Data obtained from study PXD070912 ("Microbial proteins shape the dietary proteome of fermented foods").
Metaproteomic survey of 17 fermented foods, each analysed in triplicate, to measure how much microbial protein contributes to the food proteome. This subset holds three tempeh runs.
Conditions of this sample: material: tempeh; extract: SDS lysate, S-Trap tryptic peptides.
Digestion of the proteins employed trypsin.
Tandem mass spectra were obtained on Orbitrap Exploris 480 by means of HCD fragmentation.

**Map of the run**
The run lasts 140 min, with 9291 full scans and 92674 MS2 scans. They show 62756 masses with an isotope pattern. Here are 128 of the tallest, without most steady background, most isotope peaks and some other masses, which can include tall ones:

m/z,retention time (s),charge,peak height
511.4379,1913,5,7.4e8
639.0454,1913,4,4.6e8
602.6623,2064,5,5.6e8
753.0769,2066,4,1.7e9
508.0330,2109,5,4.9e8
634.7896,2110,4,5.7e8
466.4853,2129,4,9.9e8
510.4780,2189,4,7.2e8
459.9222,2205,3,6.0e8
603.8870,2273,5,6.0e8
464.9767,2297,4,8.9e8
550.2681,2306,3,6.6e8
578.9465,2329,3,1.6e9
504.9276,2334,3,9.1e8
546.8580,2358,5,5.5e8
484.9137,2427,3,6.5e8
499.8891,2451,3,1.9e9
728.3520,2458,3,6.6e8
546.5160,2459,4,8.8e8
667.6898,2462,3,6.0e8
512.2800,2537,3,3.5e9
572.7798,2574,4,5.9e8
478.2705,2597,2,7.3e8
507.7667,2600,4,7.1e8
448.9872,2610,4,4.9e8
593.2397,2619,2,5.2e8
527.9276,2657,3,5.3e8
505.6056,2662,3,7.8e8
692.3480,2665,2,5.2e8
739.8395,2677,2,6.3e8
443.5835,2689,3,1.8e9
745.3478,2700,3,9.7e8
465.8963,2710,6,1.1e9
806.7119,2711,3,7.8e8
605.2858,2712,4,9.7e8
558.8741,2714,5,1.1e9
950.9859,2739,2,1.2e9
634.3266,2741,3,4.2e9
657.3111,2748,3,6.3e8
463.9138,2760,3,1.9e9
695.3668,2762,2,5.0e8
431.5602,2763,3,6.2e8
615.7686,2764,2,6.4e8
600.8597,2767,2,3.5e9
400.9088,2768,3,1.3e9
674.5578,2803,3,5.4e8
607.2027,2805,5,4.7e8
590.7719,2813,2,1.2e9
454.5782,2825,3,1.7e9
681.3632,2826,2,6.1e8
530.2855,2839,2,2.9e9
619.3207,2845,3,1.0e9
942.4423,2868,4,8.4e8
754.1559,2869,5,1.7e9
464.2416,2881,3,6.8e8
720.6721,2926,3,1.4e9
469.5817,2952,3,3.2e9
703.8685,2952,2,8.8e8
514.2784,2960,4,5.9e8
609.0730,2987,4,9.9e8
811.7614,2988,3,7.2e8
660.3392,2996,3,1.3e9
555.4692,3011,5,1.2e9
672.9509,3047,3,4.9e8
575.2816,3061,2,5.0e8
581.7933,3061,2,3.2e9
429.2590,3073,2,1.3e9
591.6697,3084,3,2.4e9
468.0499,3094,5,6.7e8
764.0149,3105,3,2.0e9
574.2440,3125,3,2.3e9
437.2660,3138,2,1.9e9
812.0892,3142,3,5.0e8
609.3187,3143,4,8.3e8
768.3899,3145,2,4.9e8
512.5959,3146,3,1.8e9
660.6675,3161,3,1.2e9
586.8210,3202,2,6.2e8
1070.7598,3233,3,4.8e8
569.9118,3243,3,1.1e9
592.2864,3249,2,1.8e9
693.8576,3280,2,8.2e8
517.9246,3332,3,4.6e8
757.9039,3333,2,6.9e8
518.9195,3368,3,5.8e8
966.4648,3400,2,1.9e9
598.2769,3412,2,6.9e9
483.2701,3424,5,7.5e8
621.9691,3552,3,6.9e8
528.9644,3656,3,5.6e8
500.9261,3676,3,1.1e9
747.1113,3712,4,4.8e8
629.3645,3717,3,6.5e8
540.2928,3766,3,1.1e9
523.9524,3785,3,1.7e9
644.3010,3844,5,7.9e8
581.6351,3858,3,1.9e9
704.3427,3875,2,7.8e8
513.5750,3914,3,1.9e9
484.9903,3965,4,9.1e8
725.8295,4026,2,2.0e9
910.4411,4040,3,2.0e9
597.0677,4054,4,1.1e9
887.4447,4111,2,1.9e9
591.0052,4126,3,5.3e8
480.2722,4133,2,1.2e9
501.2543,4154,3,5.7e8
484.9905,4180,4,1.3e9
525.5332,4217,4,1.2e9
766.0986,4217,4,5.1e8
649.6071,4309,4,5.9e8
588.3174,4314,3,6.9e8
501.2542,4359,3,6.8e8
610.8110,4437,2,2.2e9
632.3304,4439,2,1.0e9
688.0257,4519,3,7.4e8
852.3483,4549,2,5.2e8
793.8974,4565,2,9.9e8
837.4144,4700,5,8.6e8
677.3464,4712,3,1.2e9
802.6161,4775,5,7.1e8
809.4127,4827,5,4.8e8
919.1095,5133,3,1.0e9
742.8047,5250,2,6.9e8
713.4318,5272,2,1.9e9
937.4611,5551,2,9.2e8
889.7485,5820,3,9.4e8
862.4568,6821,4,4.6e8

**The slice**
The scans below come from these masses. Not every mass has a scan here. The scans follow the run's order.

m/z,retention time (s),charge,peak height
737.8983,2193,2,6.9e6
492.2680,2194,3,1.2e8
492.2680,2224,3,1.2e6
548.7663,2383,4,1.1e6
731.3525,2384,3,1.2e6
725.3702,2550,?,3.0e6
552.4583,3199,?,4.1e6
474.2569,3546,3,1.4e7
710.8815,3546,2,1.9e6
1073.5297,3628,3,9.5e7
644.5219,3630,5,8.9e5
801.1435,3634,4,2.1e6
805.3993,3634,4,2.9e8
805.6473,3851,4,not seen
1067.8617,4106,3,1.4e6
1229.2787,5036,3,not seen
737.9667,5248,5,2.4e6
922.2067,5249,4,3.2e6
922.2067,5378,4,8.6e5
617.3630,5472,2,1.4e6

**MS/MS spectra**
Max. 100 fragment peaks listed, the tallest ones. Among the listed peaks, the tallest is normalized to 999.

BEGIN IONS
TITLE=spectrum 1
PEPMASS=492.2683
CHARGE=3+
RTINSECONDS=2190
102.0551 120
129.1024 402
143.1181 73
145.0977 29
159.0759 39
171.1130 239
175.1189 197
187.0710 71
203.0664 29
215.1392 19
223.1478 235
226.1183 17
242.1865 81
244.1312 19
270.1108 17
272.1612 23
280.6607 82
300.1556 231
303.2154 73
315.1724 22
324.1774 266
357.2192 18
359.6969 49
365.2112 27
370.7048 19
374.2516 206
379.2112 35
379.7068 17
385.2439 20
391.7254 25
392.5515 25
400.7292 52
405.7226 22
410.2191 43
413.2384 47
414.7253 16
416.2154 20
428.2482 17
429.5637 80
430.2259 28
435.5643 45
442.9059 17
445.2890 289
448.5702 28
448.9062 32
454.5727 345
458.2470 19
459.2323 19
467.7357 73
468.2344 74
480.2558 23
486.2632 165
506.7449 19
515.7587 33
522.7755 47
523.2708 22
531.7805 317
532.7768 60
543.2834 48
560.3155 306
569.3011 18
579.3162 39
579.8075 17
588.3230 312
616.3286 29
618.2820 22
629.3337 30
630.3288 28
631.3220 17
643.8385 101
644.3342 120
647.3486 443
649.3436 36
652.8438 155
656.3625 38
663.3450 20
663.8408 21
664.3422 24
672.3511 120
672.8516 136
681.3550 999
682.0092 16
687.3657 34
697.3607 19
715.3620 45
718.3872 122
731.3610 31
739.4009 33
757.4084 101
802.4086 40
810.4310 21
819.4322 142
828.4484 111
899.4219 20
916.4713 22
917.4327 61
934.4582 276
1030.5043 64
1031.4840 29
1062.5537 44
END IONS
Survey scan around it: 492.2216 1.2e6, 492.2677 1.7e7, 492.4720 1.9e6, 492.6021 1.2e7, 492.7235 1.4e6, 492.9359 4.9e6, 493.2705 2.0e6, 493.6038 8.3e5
Peak annotations: imm(E) 102.0551, a2 143.1181, internal AS 159.0759, b2 171.1130, y1 175.1189, internal GE 187.0710, internal SD 203.0664, y4++ 223.1478, internal LK 242.1865, internal KD 244.1312, a3 272.1612, y5++ 280.6607, b3 300.1556, y2 303.2154, y6-H2O++ 315.1724, y6++ 324.1774, y7++ 359.6969, y3 374.2516, b7++ 379.2112, a4 385.2439, y11+++ 392.5515, b8-H2O++ 405.7226, y8++ 410.2191, b4 413.2384, b8++ 414.7253, internal KDTA 416.2154, internal GELK 428.2482, y12+++ 435.5643, y4 445.2890, y13+++ 454.5727, b9++ 458.2470, y9++ 467.7357, y9++ iso1 468.2344, precursor-H2O+++ 486.2632, b10++ 515.7587, y10-H2O++ 522.7755, y10-NH3++ 523.2708, y10++ 531.7805, y5-NH3 543.2834, y5 560.3155, y11-H2O++ 579.3162, y11-NH3++ 579.8075, y11++ 588.3230, y6-H2O 629.3337, y12-H2O++ 643.8385, y12-NH3++ 644.3342, y6 647.3486, y12++ 652.8438, b6 656.3625, y13-H2O++ 672.3511, y13-H2O++ iso1 672.8516, y13++ 681.3550, y7 718.3872, b7-H2O 739.4009, b7 757.4084, y8-NH3 802.4086, b8-H2O 810.4310, y8 819.4322, b8 828.4484, y9-NH3 917.4327, y9 934.4582, b10 1030.5043, y10 1062.5537
Best match: LGELKDTASDAAKR
Reliability: 99%
Other possibilities: none

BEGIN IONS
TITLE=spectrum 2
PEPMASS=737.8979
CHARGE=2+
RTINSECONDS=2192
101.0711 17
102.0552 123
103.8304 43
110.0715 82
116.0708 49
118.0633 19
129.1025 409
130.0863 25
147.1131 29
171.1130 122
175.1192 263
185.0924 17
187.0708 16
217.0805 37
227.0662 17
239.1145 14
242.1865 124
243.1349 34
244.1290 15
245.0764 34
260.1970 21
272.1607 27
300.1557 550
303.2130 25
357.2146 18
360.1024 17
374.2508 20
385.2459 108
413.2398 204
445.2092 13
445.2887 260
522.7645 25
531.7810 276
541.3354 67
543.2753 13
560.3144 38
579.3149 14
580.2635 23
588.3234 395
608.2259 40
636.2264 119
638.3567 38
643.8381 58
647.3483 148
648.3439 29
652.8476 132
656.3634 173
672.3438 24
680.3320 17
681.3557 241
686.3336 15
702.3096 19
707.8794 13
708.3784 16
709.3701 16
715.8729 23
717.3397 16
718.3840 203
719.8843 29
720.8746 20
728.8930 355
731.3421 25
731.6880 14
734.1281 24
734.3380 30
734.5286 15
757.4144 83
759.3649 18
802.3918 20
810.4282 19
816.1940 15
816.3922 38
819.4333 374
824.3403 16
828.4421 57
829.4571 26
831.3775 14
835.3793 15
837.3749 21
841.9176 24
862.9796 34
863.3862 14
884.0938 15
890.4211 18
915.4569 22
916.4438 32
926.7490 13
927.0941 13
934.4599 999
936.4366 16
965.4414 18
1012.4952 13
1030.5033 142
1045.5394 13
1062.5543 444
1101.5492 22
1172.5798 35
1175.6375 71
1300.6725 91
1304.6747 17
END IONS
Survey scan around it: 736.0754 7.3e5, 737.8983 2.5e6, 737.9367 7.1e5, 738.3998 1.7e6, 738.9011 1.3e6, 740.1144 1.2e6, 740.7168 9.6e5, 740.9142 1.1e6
The same neutral mass as scan 1, in a different charge state and at about the same time. Recurring here: scan 1's y7, y8, y9, y10, y10++, y11++, y12++ and y13++.
Peak annotations: imm(E) 102.0552, b2 171.1130, y1 175.1192, internal GE 187.0708, internal DT 217.0805, internal LK 242.1865, internal EL 243.1349, internal KD 244.1290, a3 272.1607, b3 300.1557, y2 303.2130, internal LKD 357.2146, y3 374.2508, a4 385.2459, b4 413.2398, y4 445.2887, y10++ 531.7810, b5 541.3354, y5 560.3144, y11-H2O++ 579.3149, y11++ 588.3234, b6-H2O 638.3567, y12-H2O++ 643.8381, y6 647.3483, y12++ 652.8476, b6 656.3634, y13-H2O++ 672.3438, y13++ 681.3557, y7 718.3840, precursor-H2O++ 728.8930, b7 757.4144, y8 819.4333, b8 828.4421, y9-H2O 916.4438, y9 934.4599, b10-H2O 1012.4952, b10 1030.5033, y10 1062.5543, b11 1101.5492, b12 1172.5798, y11 1175.6375, b13 1300.6725, y12 1304.6747
Best match: LGELKDTASDAAKR
Reliability: 99%
Other possibilities: none

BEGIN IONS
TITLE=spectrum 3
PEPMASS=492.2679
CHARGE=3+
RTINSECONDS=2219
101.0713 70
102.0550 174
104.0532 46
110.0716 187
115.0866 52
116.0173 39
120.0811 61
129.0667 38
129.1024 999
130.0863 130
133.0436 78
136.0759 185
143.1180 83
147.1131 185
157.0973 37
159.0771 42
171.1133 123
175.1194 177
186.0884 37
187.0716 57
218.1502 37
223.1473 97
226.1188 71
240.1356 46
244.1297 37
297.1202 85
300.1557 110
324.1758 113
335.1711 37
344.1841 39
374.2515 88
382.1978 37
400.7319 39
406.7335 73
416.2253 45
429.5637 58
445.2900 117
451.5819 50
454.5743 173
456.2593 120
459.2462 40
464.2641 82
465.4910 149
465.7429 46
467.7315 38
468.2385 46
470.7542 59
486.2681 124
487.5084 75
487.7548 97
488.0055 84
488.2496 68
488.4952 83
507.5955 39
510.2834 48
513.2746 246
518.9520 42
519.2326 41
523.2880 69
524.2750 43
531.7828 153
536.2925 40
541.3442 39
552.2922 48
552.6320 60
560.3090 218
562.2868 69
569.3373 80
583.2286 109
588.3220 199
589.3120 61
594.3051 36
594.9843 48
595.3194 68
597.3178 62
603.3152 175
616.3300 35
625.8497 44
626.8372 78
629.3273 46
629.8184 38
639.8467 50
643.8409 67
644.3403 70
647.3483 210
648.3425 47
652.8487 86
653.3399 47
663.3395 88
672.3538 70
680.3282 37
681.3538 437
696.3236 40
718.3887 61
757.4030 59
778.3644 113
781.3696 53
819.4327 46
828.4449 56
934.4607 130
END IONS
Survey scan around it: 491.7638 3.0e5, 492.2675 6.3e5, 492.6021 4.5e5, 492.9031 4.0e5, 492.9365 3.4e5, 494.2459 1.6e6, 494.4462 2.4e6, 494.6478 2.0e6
Same neutral mass as scan 2, in a different charge state and at about the same time. Shared peaks include that scan's y6, y7, y8, y9, y10++, y11++, y12++ and y13++.
Peak annotations: imm(E) 102.0550, a2 143.1180, b2 171.1133, y1 175.1194, y4++ 223.1473, b3 300.1557, y6++ 324.1758, y3 374.2515, y4 445.2900, y13+++ 454.5743, y9++ 467.7315, precursor-H2O+++ 486.2681, y10++ 531.7828, b5 541.3442, y5 560.3090, y11++ 588.3220, y6-H2O 629.3273, y12-H2O++ 643.8409, y12-NH3++ 644.3403, y6 647.3483, y12++ 652.8487, y13-H2O++ 672.3538, y13++ 681.3538, y7 718.3887, b7 757.4030, y8 819.4327, b8 828.4449, y9 934.4607
Best match: LGELKDTASDAAKR
Reliability: 99%
Other possibilities: none

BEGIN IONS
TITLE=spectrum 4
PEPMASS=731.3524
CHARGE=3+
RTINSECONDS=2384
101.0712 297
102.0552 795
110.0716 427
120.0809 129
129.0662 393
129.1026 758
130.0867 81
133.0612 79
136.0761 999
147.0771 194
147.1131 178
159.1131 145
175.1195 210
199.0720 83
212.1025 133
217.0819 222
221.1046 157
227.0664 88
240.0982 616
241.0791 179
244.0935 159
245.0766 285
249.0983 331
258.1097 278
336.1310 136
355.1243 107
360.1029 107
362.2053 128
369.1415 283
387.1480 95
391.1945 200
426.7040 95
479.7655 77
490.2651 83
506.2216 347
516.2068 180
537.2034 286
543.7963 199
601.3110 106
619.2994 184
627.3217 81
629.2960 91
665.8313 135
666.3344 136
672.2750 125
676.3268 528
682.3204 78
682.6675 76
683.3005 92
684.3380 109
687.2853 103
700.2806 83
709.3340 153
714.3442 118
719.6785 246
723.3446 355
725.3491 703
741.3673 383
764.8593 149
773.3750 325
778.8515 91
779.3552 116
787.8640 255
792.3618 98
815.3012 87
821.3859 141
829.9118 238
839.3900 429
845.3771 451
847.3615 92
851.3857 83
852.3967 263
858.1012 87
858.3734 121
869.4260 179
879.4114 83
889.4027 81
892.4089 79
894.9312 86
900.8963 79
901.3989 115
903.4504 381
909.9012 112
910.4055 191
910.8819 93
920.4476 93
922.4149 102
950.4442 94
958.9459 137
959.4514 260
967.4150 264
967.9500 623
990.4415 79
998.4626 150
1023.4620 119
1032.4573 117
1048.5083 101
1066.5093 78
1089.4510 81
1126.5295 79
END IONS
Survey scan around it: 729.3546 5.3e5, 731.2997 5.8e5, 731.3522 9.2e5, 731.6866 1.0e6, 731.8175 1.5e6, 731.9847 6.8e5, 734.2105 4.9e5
Peak annotations: imm(Q) 101.0712, a1 102.0552, imm(H) 110.0716, imm(F) 120.0809, y1-H2O 129.1026, y1-NH3 130.0867, imm(Y) 136.0761, y1 147.1131, b2-H2O 240.0982, b2-NH3 241.0791, b2 258.1097, y3 362.2053, b3-H2O 369.1415, b3 387.1480, y8-NH3++ 426.7040, y4 490.2651, b4-H2O 516.2068, y5 627.3217, b5-H2O 629.2960, y6-H2O 666.3344, y6 684.3380, y12++ 709.3340, y7-H2O 723.3446, precursor-H2O+++ 725.3491, y7 741.3673, y13-NH3++ 764.8593, y13++ 773.3750, y14++ 829.9118, y8-NH3 852.3967, y8 869.4260, y15-NH3++ 894.9312, y15++ 903.4504, b7-H2O 920.4476, b16-H2O++ 950.4442, b16++ 959.4514, y9 998.4626, b17++ 1023.4620, b8-H2O 1048.5083, b8 1066.5093, y10 1126.5295
Best match: EQEFLKYQQEQGGHQSQK
Reliability: 99%
Other possibilities: none

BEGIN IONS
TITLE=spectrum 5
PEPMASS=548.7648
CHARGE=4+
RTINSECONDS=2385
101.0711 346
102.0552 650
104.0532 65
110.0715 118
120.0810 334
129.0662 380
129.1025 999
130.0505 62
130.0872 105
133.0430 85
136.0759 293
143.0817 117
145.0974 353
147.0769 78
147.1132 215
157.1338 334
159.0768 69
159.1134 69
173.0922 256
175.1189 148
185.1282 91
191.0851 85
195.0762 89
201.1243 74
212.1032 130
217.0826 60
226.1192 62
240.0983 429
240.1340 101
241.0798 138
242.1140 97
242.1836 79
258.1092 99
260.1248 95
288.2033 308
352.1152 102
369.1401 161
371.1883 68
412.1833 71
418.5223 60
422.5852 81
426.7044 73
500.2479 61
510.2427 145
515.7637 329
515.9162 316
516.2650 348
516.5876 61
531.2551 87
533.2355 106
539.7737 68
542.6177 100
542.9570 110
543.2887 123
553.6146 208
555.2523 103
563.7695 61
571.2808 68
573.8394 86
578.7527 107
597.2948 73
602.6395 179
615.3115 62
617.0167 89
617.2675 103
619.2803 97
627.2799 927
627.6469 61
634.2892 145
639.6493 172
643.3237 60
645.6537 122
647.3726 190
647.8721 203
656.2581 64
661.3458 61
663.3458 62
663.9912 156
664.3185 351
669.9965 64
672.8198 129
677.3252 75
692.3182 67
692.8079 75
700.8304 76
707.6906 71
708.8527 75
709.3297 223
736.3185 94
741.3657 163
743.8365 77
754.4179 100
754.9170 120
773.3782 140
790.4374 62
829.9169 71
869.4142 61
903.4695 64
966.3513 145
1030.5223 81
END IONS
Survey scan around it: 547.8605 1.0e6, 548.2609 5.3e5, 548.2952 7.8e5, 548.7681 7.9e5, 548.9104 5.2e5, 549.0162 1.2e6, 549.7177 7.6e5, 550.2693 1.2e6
Same neutral mass as scan 4, in a different charge state and at about the same time. Shared peaks include that scan's b2, y1, y7, y8, y12++, y13++ and y14++.
Peak annotations: imm(Q) 101.0711, a1 102.0552, imm(H) 110.0715, imm(F) 120.0810, y1-H2O 129.1025, y1-NH3 130.0872, imm(Y) 136.0759, y1 147.1132, y3-NH3++ 173.0922, b2-H2O 240.0983, b2-NH3 241.0798, b2 258.1092, b3-H2O 369.1401, y7++ 371.1883, y8-NH3++ 426.7044, y13+++ 515.9162, y14+++ 553.6146, y10-NH3++ 555.2523, y10++ 563.7695, y15+++ 602.6395, y11-NH3++ 619.2803, y16+++ 645.6537, y12++ 709.3297, y7 741.3657, y13++ 773.3782, y14++ 829.9169, y8 869.4142
Best match: EQEFLKYQQEQGGHQSQK
Reliability: 99%
Other possibilities: none

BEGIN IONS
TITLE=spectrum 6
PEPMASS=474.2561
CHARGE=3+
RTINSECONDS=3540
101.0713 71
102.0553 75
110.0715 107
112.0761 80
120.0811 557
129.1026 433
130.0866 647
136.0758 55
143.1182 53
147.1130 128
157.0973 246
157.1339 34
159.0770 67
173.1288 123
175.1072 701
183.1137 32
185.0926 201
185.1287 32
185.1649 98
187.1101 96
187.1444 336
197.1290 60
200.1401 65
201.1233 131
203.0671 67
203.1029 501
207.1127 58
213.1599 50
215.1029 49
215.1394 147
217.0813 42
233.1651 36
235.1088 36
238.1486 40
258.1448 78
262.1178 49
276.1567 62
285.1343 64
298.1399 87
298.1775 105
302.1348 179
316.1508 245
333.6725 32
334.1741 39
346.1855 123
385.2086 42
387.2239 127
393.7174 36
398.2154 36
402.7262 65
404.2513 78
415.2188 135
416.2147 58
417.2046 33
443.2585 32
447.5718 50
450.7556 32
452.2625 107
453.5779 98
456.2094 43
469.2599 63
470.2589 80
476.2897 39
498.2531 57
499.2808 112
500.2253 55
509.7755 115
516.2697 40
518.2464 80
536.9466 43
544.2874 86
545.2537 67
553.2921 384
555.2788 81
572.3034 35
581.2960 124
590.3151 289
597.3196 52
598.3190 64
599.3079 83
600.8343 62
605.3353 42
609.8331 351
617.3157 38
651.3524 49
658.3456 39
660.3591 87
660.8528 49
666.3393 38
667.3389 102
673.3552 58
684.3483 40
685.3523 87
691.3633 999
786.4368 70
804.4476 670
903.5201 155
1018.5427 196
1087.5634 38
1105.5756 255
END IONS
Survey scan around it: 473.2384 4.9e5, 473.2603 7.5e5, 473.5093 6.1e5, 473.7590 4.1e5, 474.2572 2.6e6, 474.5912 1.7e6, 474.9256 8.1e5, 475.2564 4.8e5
Peak annotations: imm(E) 102.0553, y1-H2O 129.1026, y1-NH3 130.0866, y1 147.1130, internal LS-CO 173.1288, a2 175.1072, internal LS-H2O 183.1137, b2-H2O 185.0926, internal VL-CO 185.1649, internal DV-CO 187.1101, internal TL-CO 187.1444, internal TL-H2O 197.1290, internal AK 200.1401, internal LS 201.1233, internal SD 203.0671, b2 203.1029, internal VL 213.1599, internal DV 215.1029, internal TL 215.1394, internal TD 217.0813, y4++ 238.1486, y2-H2O 258.1448, y2 276.1567, internal LSD-H2O 298.1399, b3-H2O 298.1775, internal SDV 302.1348, internal LSD 316.1508, y6++ 346.1855, b4-H2O 385.2086, y3-NH3 387.2239, y7++ 402.7262, y3 404.2513, internal LSDV 415.2188, internal TDAK 416.2147, y8-H2O++ 443.2585, y8++ 452.2625, y9++ 509.7755, b5 518.2464, y10-H2O++ 544.2874, y10++ 553.2921, y5-H2O 572.3034, y5 590.3151, b6-H2O 599.3079, y11-H2O++ 600.8343, y11++ 609.8331, b6 617.3157, y12-H2O++ 651.3524, y12++ 660.3591, y6-H2O 673.3552, y6 691.3633, y7-H2O 786.4368, y7 804.4476, y8 903.5201, y9 1018.5427, y10-H2O 1087.5634, y10 1105.5756
Best match: TTLSDVLTDAKEK
Reliability: 99%
Other possibilities: none

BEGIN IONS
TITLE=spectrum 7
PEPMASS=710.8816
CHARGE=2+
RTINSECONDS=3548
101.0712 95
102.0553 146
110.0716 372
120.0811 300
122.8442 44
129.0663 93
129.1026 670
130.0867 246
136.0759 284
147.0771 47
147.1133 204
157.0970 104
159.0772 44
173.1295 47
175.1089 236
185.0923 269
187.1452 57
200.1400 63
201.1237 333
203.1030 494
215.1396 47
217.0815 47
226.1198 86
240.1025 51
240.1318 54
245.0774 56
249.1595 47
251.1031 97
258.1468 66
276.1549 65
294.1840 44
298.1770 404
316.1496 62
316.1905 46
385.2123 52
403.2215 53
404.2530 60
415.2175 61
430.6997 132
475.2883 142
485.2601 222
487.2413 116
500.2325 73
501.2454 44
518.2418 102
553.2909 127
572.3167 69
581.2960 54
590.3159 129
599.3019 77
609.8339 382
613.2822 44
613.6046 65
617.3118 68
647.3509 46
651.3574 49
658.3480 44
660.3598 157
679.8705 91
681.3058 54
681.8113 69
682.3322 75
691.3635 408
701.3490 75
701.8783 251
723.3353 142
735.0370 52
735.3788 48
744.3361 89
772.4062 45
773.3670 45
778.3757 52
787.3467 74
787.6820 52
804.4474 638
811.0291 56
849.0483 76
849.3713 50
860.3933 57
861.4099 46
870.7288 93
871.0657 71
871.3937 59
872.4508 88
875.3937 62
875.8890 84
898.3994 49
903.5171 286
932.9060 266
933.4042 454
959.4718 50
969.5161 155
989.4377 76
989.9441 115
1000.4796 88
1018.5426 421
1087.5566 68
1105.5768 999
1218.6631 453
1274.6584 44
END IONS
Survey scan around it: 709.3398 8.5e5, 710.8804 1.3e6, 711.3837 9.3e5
Same neutral mass as scan 6, at another charge and at about the same time. Recurring here: that scan's y6, y7, y8, y9, y10, y10++, y11++ and y12++.
Peak annotations: imm(E) 102.0553, y1-H2O 129.1026, y1-NH3 130.0867, y1 147.1133, internal LS-CO 173.1295, a2 175.1089, b2-H2O 185.0923, internal TL-CO 187.1452, internal AK 200.1400, internal LS 201.1237, b2 203.1030, internal TL 215.1396, internal TD 217.0815, y2-H2O 258.1468, y2 276.1549, b3-H2O 298.1770, internal LSD 316.1496, b3 316.1905, b4-H2O 385.2123, b4 403.2215, y3 404.2530, internal LSDV 415.2175, y4 475.2883, b5-H2O 500.2325, b5 518.2418, y10++ 553.2909, y5 590.3159, b6-H2O 599.3019, y11++ 609.8339, b6 617.3118, y12-H2O++ 651.3574, y12++ 660.3598, y6 691.3635, precursor-H2O++ 701.8783, y7 804.4474, y8 903.5171, y9 1018.5426, y10-H2O 1087.5566, y10 1105.5768, y11 1218.6631, b12 1274.6584
Best match: TTLSDVLTDAKEK
Reliability: 99%
Other possibilities: none

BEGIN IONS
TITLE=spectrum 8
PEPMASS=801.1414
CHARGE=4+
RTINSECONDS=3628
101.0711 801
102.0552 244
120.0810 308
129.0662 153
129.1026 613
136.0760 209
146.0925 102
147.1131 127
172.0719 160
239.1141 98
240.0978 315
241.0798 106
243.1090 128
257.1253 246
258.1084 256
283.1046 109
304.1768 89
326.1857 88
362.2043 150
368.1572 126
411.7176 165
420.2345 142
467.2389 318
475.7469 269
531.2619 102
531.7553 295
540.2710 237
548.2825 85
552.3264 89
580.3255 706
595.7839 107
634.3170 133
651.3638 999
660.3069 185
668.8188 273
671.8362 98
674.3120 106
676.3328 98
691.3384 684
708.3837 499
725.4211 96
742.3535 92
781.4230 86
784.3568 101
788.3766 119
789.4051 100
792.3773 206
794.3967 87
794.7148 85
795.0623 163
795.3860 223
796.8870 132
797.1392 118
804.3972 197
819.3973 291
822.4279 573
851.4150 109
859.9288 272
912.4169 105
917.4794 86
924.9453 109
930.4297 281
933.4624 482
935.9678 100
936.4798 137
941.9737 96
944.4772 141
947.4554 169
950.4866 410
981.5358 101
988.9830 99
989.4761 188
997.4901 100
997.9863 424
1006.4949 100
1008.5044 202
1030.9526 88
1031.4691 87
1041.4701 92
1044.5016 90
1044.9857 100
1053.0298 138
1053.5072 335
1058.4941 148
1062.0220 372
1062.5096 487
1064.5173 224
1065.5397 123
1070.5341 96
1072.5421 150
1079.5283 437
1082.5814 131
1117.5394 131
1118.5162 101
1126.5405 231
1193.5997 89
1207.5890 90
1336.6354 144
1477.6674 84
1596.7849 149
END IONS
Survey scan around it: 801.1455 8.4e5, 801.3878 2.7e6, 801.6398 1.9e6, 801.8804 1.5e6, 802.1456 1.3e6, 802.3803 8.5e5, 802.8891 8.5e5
Peak annotations: imm(Q) 101.0711, imm(E) 102.0552, imm(F) 120.0810, internal AG 129.0662, y1-H2O 129.1026, imm(Y) 136.0760, y1 147.1131, internal GN 172.0719, internal QQ[Ammonia-loss] 240.0978, internal NQ 243.1090, internal QQ 257.1253, internal QE 258.1084, b2 304.1768, b5++ 326.1857, y3 362.2043, internal QQQ[Ammonia-loss] 368.1572, b7++ 411.7176, b3 467.2389, b8++ 475.7469, b9-H2O++ 531.2619, b9-NH3++ 531.7553, b9++ 540.2710, internal KYQQ 548.2825, a4 552.3264, b4 580.3255, b10-NH3++ 595.7839, y6 634.3170, b5 651.3638, b11-NH3++ 660.3069, b11++ 668.8188, y7-NH3 674.3120, y7 691.3384, b6 708.3837, b12++ 742.3535, b19+++ 795.0623, precursor-NH3++++ 796.8870, precursor-NH3++++ iso1 797.1392, y8 819.3973, b7 822.4279, y15-NH3++ 851.4150, y15++ 859.9288, y16-NH3++ 924.9453, y9-NH3 930.4297, y16++ 933.4624, b15-NH3++ 935.9678, b15++ 944.4772, y9 947.4554, b8 950.4866, y17-H2O++ 988.9830, y17-NH3++ 989.4761, y17++ 997.9863, b16++ 1008.5044, y10-NH3 1041.4701, y18-NH3++ 1053.5072, y10 1058.4941, y18++ 1062.0220, b9-NH3 1062.5096, b17++ 1072.5421, b9 1079.5283, y19-H2O++ 1117.5394, y19++ 1126.5405, b10 1207.5890, b11 1336.6354, y13 1477.6674, b13 1596.7849
Best match: RFYLAGNQEQEFLKYQQQ[Ammonia-loss]QQGGSQSQK
Reliability: 40%
Other possibilities: RFYLAGNQEQEFLKYQQQQ[Ammonia-loss]QGGSQSQK, probability 25%; RFYLAGNQEQEFLKYQQQQQ[Ammonia-loss]GGSQSQK, probability 5%; other, probability 30%

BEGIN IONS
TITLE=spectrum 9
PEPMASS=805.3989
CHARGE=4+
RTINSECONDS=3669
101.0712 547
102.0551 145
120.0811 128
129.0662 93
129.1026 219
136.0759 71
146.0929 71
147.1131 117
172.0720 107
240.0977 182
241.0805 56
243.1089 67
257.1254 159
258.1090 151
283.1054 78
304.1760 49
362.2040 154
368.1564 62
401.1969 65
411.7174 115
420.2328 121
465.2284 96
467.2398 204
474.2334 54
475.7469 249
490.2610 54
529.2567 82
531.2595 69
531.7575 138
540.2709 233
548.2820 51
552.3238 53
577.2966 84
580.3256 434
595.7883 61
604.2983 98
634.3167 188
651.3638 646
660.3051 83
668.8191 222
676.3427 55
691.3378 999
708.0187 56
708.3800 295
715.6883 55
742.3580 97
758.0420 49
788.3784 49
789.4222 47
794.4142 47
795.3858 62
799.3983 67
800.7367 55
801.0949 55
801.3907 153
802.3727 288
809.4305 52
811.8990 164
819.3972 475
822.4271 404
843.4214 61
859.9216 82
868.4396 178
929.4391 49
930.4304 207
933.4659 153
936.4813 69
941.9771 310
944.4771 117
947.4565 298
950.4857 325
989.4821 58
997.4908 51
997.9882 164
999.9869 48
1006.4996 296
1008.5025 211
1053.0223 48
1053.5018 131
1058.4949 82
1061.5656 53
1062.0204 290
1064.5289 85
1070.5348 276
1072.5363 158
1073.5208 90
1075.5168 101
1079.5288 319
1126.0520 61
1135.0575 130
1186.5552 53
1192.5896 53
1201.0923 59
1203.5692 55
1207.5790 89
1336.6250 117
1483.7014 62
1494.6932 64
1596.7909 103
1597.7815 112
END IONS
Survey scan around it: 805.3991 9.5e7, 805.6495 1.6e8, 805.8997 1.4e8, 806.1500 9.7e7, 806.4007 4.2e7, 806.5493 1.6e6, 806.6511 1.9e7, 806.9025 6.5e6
Peak annotations: imm(Q) 101.0712, imm(E) 102.0551, imm(F) 120.0811, internal AG 129.0662, y1-H2O 129.1026, imm(Y) 136.0759, y1 147.1131, internal GN 172.0720, internal QE-H2O 240.0977, internal NQ 243.1089, internal QQ 257.1254, internal QE 258.1090, b2 304.1760, y3 362.2040, y8-H2O++ 401.1969, b7++ 411.7174, y9-H2O++ 465.2284, b3 467.2398, y9++ 474.2334, b8++ 475.7469, y4 490.2610, y10-H2O++ 529.2567, b9-H2O++ 531.2595, b9-NH3++ 531.7575, b9++ 540.2709, internal KYQQ 548.2820, y5 577.2966, b4 580.3256, b10-NH3++ 595.7883, b10++ 604.2983, y6 634.3167, b5 651.3638, b11-NH3++ 660.3051, b11++ 668.8191, y7 691.3378, b6 708.3800, b12++ 742.3580, b18+++ 758.0420, b19+++ 800.7367, y8-H2O 801.3907, y8-NH3 802.3727, y14++ 811.8990, y8 819.3972, b7 822.4271, b20+++ 843.4214, y15-NH3++ 859.9216, y15++ 868.4396, y9-H2O 929.4391, y9-NH3 930.4304, b8-NH3 933.4659, y16++ 941.9771, b15++ 944.4771, y9 947.4565, b8 950.4857, y17-H2O++ 997.4908, y17-NH3++ 997.9882, b16-NH3++ 999.9869, y17++ 1006.4996, b16++ 1008.5025, y10-NH3 1058.4949, y18-NH3++ 1062.0204, y18++ 1070.5348, b17++ 1072.5363, precursor+++ 1073.5208, y10 1075.5168, b9 1079.5288, y19-H2O++ 1126.0520, y19++ 1135.0575, y11-NH3 1186.5552, y11 1203.5692, b10 1207.5790, b11 1336.6250, b12 1483.7014, y13 1494.6932, b13 1596.7909, b13 iso1 1597.7815
Best match: RFYLAGNQEQEFLKYQQQQQGGSQSQK
Reliability: 99%
Other possibilities: none

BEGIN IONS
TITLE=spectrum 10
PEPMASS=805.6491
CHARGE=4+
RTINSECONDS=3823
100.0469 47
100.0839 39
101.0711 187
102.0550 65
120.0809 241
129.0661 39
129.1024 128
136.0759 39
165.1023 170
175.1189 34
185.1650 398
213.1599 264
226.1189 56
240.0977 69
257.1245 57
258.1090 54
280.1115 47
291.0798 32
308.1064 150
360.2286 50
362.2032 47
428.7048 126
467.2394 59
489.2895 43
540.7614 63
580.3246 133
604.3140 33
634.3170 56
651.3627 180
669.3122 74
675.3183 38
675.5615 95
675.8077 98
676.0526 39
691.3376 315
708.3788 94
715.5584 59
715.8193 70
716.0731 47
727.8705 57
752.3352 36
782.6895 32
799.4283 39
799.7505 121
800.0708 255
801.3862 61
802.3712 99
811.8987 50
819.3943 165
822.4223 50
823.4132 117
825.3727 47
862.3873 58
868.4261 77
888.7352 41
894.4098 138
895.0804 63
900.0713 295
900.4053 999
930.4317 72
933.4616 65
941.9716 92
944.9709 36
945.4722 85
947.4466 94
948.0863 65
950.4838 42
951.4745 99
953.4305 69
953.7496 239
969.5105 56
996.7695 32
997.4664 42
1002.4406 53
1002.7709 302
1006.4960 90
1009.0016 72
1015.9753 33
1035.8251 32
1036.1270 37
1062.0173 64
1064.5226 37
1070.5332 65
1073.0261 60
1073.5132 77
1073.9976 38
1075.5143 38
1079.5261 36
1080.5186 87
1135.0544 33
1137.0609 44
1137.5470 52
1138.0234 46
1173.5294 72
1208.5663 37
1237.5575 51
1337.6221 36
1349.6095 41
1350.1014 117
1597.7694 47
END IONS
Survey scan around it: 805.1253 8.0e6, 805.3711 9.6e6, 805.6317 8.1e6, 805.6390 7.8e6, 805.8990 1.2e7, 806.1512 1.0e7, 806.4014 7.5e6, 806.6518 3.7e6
Against scan 9, the neutral mass is about 1.00 Da heavier. The peaks in common include scan 9's y9, y10, y14++, y15++, y16++, y17++, y18++ and y19++. Moved by the same mass, divided by the ion's charge: scan 9's b7 to 823.4132, b8 to 951.4745, b9 to 1080.5186, b9++ to 540.7614, b10 to 1208.5663.
Peak annotations: imm(Q) 101.0711, imm(E) 102.0550, imm(F) 120.0809, y1-H2O 129.1024, imm(Y) 136.0759, y3 362.2032, b3 467.2394, b9++ 540.7614, b4 580.3246, y6 634.3170, b5 651.3627, b11++ 669.3122, y7 691.3376, b6 708.3788, precursor-NH3++++ 801.3862, y8-NH3 802.3712, y14++ 811.8987, y8 819.3943, b7 823.4132, y15++ 868.4261, y9-NH3 930.4317, b8-H2O 933.4616, y16++ 941.9716, b15++ 944.9709, y9 947.4466, b8 951.4745, y17++ 1006.4960, b16++ 1009.0016, y18-NH3++ 1062.0173, b17-NH3++ 1064.5226, y18++ 1070.5332, b17++ 1073.0261, y10 1075.5143, b9 1080.5186, y19++ 1135.0544, b18++ 1137.0609, b10 1208.5663, b11 1337.6221, b13 1597.7694
Best match: RFYLAGN[Deamidated]QEQEFLKYQQQQQGGSQSQK
Reliability: 85%
Other possibilities: RFYLAGNQ[Deamidated]EQEFLKYQQQQQGGSQSQK, probability 15%

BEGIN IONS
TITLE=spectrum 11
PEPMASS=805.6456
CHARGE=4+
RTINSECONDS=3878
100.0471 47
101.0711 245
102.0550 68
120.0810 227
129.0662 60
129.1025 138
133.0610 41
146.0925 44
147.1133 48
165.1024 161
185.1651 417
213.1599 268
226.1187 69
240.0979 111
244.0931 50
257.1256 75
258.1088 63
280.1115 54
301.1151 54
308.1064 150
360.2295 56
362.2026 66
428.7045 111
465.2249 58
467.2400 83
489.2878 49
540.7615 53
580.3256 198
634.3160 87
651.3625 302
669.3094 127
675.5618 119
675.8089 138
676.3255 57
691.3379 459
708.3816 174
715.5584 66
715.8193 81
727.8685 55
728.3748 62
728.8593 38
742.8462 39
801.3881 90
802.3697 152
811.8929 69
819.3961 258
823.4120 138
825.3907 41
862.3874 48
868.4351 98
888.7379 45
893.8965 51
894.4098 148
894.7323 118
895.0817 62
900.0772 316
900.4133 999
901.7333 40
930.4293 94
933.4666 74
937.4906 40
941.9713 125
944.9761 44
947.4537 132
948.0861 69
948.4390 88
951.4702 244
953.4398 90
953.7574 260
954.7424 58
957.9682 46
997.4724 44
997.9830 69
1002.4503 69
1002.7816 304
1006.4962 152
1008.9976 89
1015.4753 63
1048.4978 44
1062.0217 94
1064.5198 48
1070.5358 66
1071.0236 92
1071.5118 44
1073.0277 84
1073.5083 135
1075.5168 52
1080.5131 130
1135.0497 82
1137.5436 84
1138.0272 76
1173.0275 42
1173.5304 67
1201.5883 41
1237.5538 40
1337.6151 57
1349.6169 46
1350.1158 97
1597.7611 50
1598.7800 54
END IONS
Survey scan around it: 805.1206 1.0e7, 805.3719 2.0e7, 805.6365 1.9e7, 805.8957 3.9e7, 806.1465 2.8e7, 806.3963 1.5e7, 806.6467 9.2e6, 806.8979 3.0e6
Same precursor as scan 10. Recurring here: that scan's y9, y10, y14++, y15++, y16++, y17++, y18++ and y19++.
Peak annotations: imm(Q) 101.0711, imm(E) 102.0550, imm(F) 120.0810, internal AG 129.0662, y1-H2O 129.1025, y1 147.1133, internal QE-H2O 240.0979, internal N[Deamidated]Q 244.0931, internal QQ 257.1256, internal QE 258.1088, internal GN[Deamidated]Q 301.1151, y3 362.2026, y9-H2O++ 465.2249, b3 467.2400, b9++ 540.7615, b4 580.3256, y6 634.3160, b5 651.3625, b11++ 669.3094, y7 691.3379, b6 708.3816, b12++ 742.8462, precursor-NH3++++ 801.3881, y8-NH3 802.3697, y14++ 811.8929, y8 819.3961, b7 823.4120, y15++ 868.4351, y9-NH3 930.4293, b8-H2O 933.4666, y16++ 941.9713, b15++ 944.9761, y9 947.4537, b8 951.4702, y17-NH3++ 997.9830, y17++ 1006.4962, b16++ 1008.9976, y18-NH3++ 1062.0217, b17-NH3++ 1064.5198, y18++ 1070.5358, b17++ 1073.0277, y10 1075.5168, b9 1080.5131, y19++ 1135.0497, b11 1337.6151, b13 1597.7611
Best match: RFYLAGN[Deamidated]QEQEFLKYQQQQQGGSQSQK
Reliability: 98%
Other possibilities: none

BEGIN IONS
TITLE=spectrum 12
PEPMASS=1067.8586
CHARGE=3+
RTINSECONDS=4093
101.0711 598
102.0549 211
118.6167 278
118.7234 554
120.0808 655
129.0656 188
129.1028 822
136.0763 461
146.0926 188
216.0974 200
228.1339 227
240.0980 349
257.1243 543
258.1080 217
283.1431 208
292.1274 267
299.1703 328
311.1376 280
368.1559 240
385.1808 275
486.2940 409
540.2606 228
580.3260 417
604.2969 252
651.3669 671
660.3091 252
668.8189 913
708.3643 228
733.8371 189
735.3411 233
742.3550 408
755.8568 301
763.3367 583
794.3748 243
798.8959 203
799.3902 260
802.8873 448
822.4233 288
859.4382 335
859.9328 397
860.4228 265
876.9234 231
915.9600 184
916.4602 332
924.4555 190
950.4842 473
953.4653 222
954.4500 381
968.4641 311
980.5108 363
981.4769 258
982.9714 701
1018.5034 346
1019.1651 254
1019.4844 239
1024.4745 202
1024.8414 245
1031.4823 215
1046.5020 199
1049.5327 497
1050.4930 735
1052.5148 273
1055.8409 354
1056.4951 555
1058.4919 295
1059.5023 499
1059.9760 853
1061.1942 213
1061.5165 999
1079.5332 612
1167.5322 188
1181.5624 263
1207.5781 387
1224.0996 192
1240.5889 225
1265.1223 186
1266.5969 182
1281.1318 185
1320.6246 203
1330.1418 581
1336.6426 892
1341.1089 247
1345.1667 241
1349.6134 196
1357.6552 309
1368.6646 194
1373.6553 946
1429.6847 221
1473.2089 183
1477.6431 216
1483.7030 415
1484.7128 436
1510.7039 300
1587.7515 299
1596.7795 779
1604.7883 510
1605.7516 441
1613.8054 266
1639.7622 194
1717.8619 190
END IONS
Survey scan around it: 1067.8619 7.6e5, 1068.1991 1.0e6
Peak annotations: imm(Q) 101.0711, imm(E) 102.0549, imm(F) 120.0808, y1-H2O 129.1028, imm(Y) 136.0763, internal QQQ[Ammonia-loss] 368.1559, b9++ 540.2606, b4 580.3260, b10++ 604.2969, b5 651.3669, b11-NH3++ 660.3091, b11++ 668.8189, b12-NH3++ 733.8371, b12++ 742.3550, y14-H2O++ 794.3748, b13++ 798.8959, b13++ iso1 799.3902, b7 822.4233, y15++ 859.9328, y16-H2O++ 924.4555, b8 950.4842, y10 1058.4919, b9-H2O 1061.5165, b9 1079.5332, y20-H2O++ 1181.5624, b10 1207.5781, b11 1336.6426, y13 1477.6431, b12 1483.7030, b12 iso1 1484.7128, y14-H2O 1587.7515, b13 1596.7795, y14 1605.7516
Best match: RFYLAGNQEQEFLKYQQQ[Ammonia-loss]QQGGSQSQK
Reliability: 5%
Other possibilities: RFYLAGNQEQEFLKYQQQQ[Ammonia-loss]QGGSQSQK, probability 5%; RFYLAGNQEQEFLKYQQQQQ[Ammonia-loss]GGSQSQK, probability 5%; RFYLAGNQEQEFLKYQQQQQGGSQ[Ammonia-loss]SQK, probability 5%; other, probability 80%

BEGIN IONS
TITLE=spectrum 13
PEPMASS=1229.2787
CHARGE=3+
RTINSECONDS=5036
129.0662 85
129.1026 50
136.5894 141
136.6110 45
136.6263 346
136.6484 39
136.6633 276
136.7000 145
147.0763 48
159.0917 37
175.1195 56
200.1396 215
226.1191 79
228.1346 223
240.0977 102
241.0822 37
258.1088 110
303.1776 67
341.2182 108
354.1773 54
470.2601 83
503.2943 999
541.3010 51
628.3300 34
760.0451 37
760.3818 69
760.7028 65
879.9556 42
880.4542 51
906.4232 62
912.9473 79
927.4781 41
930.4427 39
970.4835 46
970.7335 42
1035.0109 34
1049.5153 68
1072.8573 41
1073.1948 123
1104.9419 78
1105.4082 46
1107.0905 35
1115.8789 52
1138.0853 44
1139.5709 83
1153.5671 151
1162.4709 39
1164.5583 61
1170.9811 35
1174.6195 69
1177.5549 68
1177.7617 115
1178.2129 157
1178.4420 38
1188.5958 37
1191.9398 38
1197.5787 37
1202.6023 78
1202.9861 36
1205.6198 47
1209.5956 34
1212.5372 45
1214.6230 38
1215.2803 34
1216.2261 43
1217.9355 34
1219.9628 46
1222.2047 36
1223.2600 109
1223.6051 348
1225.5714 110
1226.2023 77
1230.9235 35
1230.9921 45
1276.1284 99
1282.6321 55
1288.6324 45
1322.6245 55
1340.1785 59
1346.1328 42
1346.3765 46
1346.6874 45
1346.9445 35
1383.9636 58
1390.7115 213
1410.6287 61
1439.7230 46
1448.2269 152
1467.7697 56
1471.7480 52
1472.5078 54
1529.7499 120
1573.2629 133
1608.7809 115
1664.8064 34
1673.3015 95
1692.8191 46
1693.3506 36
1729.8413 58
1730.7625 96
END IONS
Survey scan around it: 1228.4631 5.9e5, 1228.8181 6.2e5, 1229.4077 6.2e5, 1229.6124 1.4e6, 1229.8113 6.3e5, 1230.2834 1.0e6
Peak annotations: y1 175.1195, a2 200.1396, b2 228.1346, y2 303.1776, b3 341.2182, b4 470.2601, b5 541.3010, b6 628.3300, b8 906.4232, y8 930.4427, y28+++ 1115.8789, y19++ 1138.0853, y29+++ 1153.5671, y20++ 1202.6023, precursor-H2O+++ 1223.2600, precursor-NH3+++ 1223.6051, y21++ 1276.1284, b11 1282.6321, y22++ 1340.1785, y23++ 1390.7115, y24++ 1448.2269, y25++ 1529.7499, y26++ 1573.2629, y27++ 1608.7809, y28-NH3++ 1664.8064, y28++ 1673.3015, y29++ 1729.8413
Best match: NILEASYDTKFEEINKVLFSREEGQQQGEQR
Reliability: 90%
Other possibilities: none

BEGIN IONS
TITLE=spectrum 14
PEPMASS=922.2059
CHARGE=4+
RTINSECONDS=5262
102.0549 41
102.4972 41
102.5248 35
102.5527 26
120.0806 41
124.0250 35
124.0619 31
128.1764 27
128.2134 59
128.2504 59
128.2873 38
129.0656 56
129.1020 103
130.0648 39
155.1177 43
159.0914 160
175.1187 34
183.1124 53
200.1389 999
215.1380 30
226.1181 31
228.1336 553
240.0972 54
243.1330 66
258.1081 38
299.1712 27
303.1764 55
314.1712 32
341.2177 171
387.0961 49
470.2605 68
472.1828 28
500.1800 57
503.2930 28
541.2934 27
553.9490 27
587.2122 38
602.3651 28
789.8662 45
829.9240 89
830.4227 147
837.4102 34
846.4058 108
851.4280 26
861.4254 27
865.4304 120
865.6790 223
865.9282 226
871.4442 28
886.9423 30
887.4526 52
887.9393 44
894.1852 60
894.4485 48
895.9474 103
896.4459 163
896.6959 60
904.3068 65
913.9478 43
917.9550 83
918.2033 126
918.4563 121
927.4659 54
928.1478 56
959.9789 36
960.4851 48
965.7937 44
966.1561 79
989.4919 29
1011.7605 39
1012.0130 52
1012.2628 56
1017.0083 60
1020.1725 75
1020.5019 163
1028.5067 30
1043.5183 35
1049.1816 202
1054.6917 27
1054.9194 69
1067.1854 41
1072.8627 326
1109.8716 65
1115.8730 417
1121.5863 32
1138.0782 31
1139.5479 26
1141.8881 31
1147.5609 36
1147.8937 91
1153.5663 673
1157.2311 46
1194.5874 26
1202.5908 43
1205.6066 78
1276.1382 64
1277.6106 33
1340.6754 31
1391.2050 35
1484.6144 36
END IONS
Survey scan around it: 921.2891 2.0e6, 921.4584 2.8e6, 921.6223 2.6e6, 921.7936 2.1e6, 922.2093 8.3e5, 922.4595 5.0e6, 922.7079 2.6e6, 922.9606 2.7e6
The same neutral mass as scan 13, at another charge, but 4 min later. The peaks in common include scan 13's b5, y1, y2, y19++, y20++, y21++, y28+++ and y29+++.
Peak annotations: imm(E) 102.0549, imm(F) 120.0806, y1 175.1187, a2 200.1389, internal LE-CO 215.1380, b2 228.1336, internal EQ-H2O 240.0972, internal LE 243.1330, internal EQ 258.1081, y2 303.1764, internal LEA 314.1712, b3 341.2177, b4 470.2605, b5 541.2934, y13++ 789.8662, y14-H2O++ 837.4102, y14++ 846.4058, y29++++ 865.4304, y29++++ iso1 865.6790, y29++++ iso2 865.9282, y15-H2O++ 886.9423, y15++ 895.9474, y15++ iso1 896.4459, precursor-NH3++++ 917.9550, precursor-NH3++++ iso1 918.2033, precursor-NH3++++ iso2 918.4563, y23+++ 927.4659, y16++ 959.9789, y16++ iso1 960.4851, y24+++ 965.7937, b17-NH3++ 989.4919, y17++ 1017.0083, y25+++ 1020.1725, y25+++ iso1 1020.5019, y26+++ 1049.1816, y27+++ 1072.8627, y28+++ 1115.8730, y19++ 1138.0782, y29+++ 1153.5663, y20++ 1202.5908, y21++ 1276.1382
Best match: NILEASYDTKFEEINKVLFSREEGQQQGEQR
Reliability: 99%
Other possibilities: none

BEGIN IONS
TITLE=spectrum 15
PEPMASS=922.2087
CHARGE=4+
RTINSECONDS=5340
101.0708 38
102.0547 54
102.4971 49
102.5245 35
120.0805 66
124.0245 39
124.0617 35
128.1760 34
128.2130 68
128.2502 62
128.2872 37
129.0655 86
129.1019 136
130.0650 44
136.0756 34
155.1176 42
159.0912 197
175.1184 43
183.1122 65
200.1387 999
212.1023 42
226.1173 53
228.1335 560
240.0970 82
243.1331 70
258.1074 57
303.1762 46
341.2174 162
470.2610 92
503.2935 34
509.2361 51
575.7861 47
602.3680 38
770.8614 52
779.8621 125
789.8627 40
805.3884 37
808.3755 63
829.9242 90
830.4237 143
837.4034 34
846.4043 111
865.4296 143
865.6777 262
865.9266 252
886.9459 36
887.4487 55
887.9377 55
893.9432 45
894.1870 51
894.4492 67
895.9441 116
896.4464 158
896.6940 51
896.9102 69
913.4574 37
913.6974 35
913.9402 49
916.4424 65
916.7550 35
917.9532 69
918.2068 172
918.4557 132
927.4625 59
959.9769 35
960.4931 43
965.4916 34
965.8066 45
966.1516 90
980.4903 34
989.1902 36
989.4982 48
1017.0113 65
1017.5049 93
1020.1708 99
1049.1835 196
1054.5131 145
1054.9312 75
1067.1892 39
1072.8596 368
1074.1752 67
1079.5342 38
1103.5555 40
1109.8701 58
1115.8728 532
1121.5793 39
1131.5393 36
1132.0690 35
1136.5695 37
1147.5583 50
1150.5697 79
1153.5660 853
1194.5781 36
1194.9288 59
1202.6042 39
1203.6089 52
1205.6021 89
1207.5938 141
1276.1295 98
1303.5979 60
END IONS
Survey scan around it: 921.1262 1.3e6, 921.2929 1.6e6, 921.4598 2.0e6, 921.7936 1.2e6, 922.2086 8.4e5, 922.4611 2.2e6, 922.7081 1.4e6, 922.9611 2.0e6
The same neutral mass as scan 13, at another charge, but 5 min later. Recurring here: scan 13's b3, b4, y1, y2, y20++, y21++, y28+++ and y29+++.
Peak annotations: imm(Q) 101.0708, imm(E) 102.0547, imm(F) 120.0805, imm(Y) 136.0756, y1 175.1184, a2 200.1387, b2 228.1335, internal EQ-H2O 240.0970, internal LE 243.1331, internal EQ 258.1074, y2 303.1762, b3 341.2174, b4 470.2610, b13++ 770.8614, y13++ 789.8627, y14-H2O++ 837.4034, y14++ 846.4043, y29++++ 865.4296, y29++++ iso1 865.6777, y29++++ iso2 865.9266, y15-H2O++ 886.9459, y15-H2O++ iso1 887.4487, y15++ 895.9441, y15++ iso1 896.4464, precursor-NH3++++ 917.9532, precursor-NH3++++ iso1 918.2068, precursor-NH3++++ iso2 918.4557, y23+++ 927.4625, y16++ 959.9769, y24+++ 965.8066, b17-NH3++ 989.4982, y17++ 1017.0113, y17++ iso1 1017.5049, y25+++ 1020.1708, y26+++ 1049.1835, y27+++ 1072.8596, y28+++ 1115.8728, y29+++ 1153.5660, y20++ 1202.6042, y21++ 1276.1295
Best match: NILEASYDTKFEEINKVLFSREEGQQQGEQR
Reliability: 99%
Other possibilities: none

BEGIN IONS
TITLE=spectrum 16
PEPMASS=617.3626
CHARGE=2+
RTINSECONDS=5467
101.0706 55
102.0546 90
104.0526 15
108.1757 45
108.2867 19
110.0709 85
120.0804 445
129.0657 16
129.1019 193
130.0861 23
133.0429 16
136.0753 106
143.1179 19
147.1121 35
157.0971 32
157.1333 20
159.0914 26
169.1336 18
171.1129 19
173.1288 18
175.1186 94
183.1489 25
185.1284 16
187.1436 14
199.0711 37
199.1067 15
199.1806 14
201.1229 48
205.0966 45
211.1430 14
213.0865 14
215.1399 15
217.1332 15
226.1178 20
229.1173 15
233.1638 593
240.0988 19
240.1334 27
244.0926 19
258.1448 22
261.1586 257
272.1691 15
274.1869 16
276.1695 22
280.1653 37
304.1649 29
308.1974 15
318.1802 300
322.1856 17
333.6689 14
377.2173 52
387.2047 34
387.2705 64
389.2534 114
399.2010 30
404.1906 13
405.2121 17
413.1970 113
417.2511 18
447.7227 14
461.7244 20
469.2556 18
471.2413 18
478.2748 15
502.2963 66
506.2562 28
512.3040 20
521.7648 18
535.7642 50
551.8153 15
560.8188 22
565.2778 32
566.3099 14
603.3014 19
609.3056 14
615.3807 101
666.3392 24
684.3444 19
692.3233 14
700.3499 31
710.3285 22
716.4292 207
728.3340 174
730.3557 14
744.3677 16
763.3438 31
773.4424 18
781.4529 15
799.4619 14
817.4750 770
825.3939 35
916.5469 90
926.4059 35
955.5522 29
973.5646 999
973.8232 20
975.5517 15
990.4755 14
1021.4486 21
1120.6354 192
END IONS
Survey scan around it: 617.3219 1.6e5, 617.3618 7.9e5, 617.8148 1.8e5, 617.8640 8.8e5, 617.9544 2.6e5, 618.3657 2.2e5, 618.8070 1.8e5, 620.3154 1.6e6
Peak annotations: no ion series assigned
Best match: no confident match

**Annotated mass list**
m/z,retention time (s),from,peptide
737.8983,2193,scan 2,LGELKDTASDAAKR
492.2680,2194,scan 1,LGELKDTASDAAKR
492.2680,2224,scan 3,LGELKDTASDAAKR
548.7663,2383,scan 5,EQEFLKYQQEQGGHQSQK
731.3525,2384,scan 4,EQEFLKYQQEQGGHQSQK
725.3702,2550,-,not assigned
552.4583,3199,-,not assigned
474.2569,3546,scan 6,TTLSDVLTDAKEK
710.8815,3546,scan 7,TTLSDVLTDAKEK
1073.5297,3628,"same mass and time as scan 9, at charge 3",RFYLAGNQEQEFLKYQQQQQGGSQSQK
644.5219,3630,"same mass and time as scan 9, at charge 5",RFYLAGNQEQEFLKYQQQQQGGSQSQK
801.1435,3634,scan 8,RFYLAGNQEQEFLKYQQQ[Ammonia-loss]QQGGSQSQK (only a guess)
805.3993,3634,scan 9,RFYLAGNQEQEFLKYQQQQQGGSQSQK
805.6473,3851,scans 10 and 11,RFYLAGN[Deamidated]QEQEFLKYQQQQQGGSQSQK
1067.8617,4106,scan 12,RFYLAGNQEQEFLKYQQQ[Ammonia-loss]QQGGSQSQK (only a guess)
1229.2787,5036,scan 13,NILEASYDTKFEEINKVLFSREEGQQQGEQR
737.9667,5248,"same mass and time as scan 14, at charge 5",NILEASYDTKFEEINKVLFSREEGQQQGEQR
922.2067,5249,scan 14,NILEASYDTKFEEINKVLFSREEGQQQGEQR
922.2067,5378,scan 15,NILEASYDTKFEEINKVLFSREEGQQQGEQR
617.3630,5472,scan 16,not assigned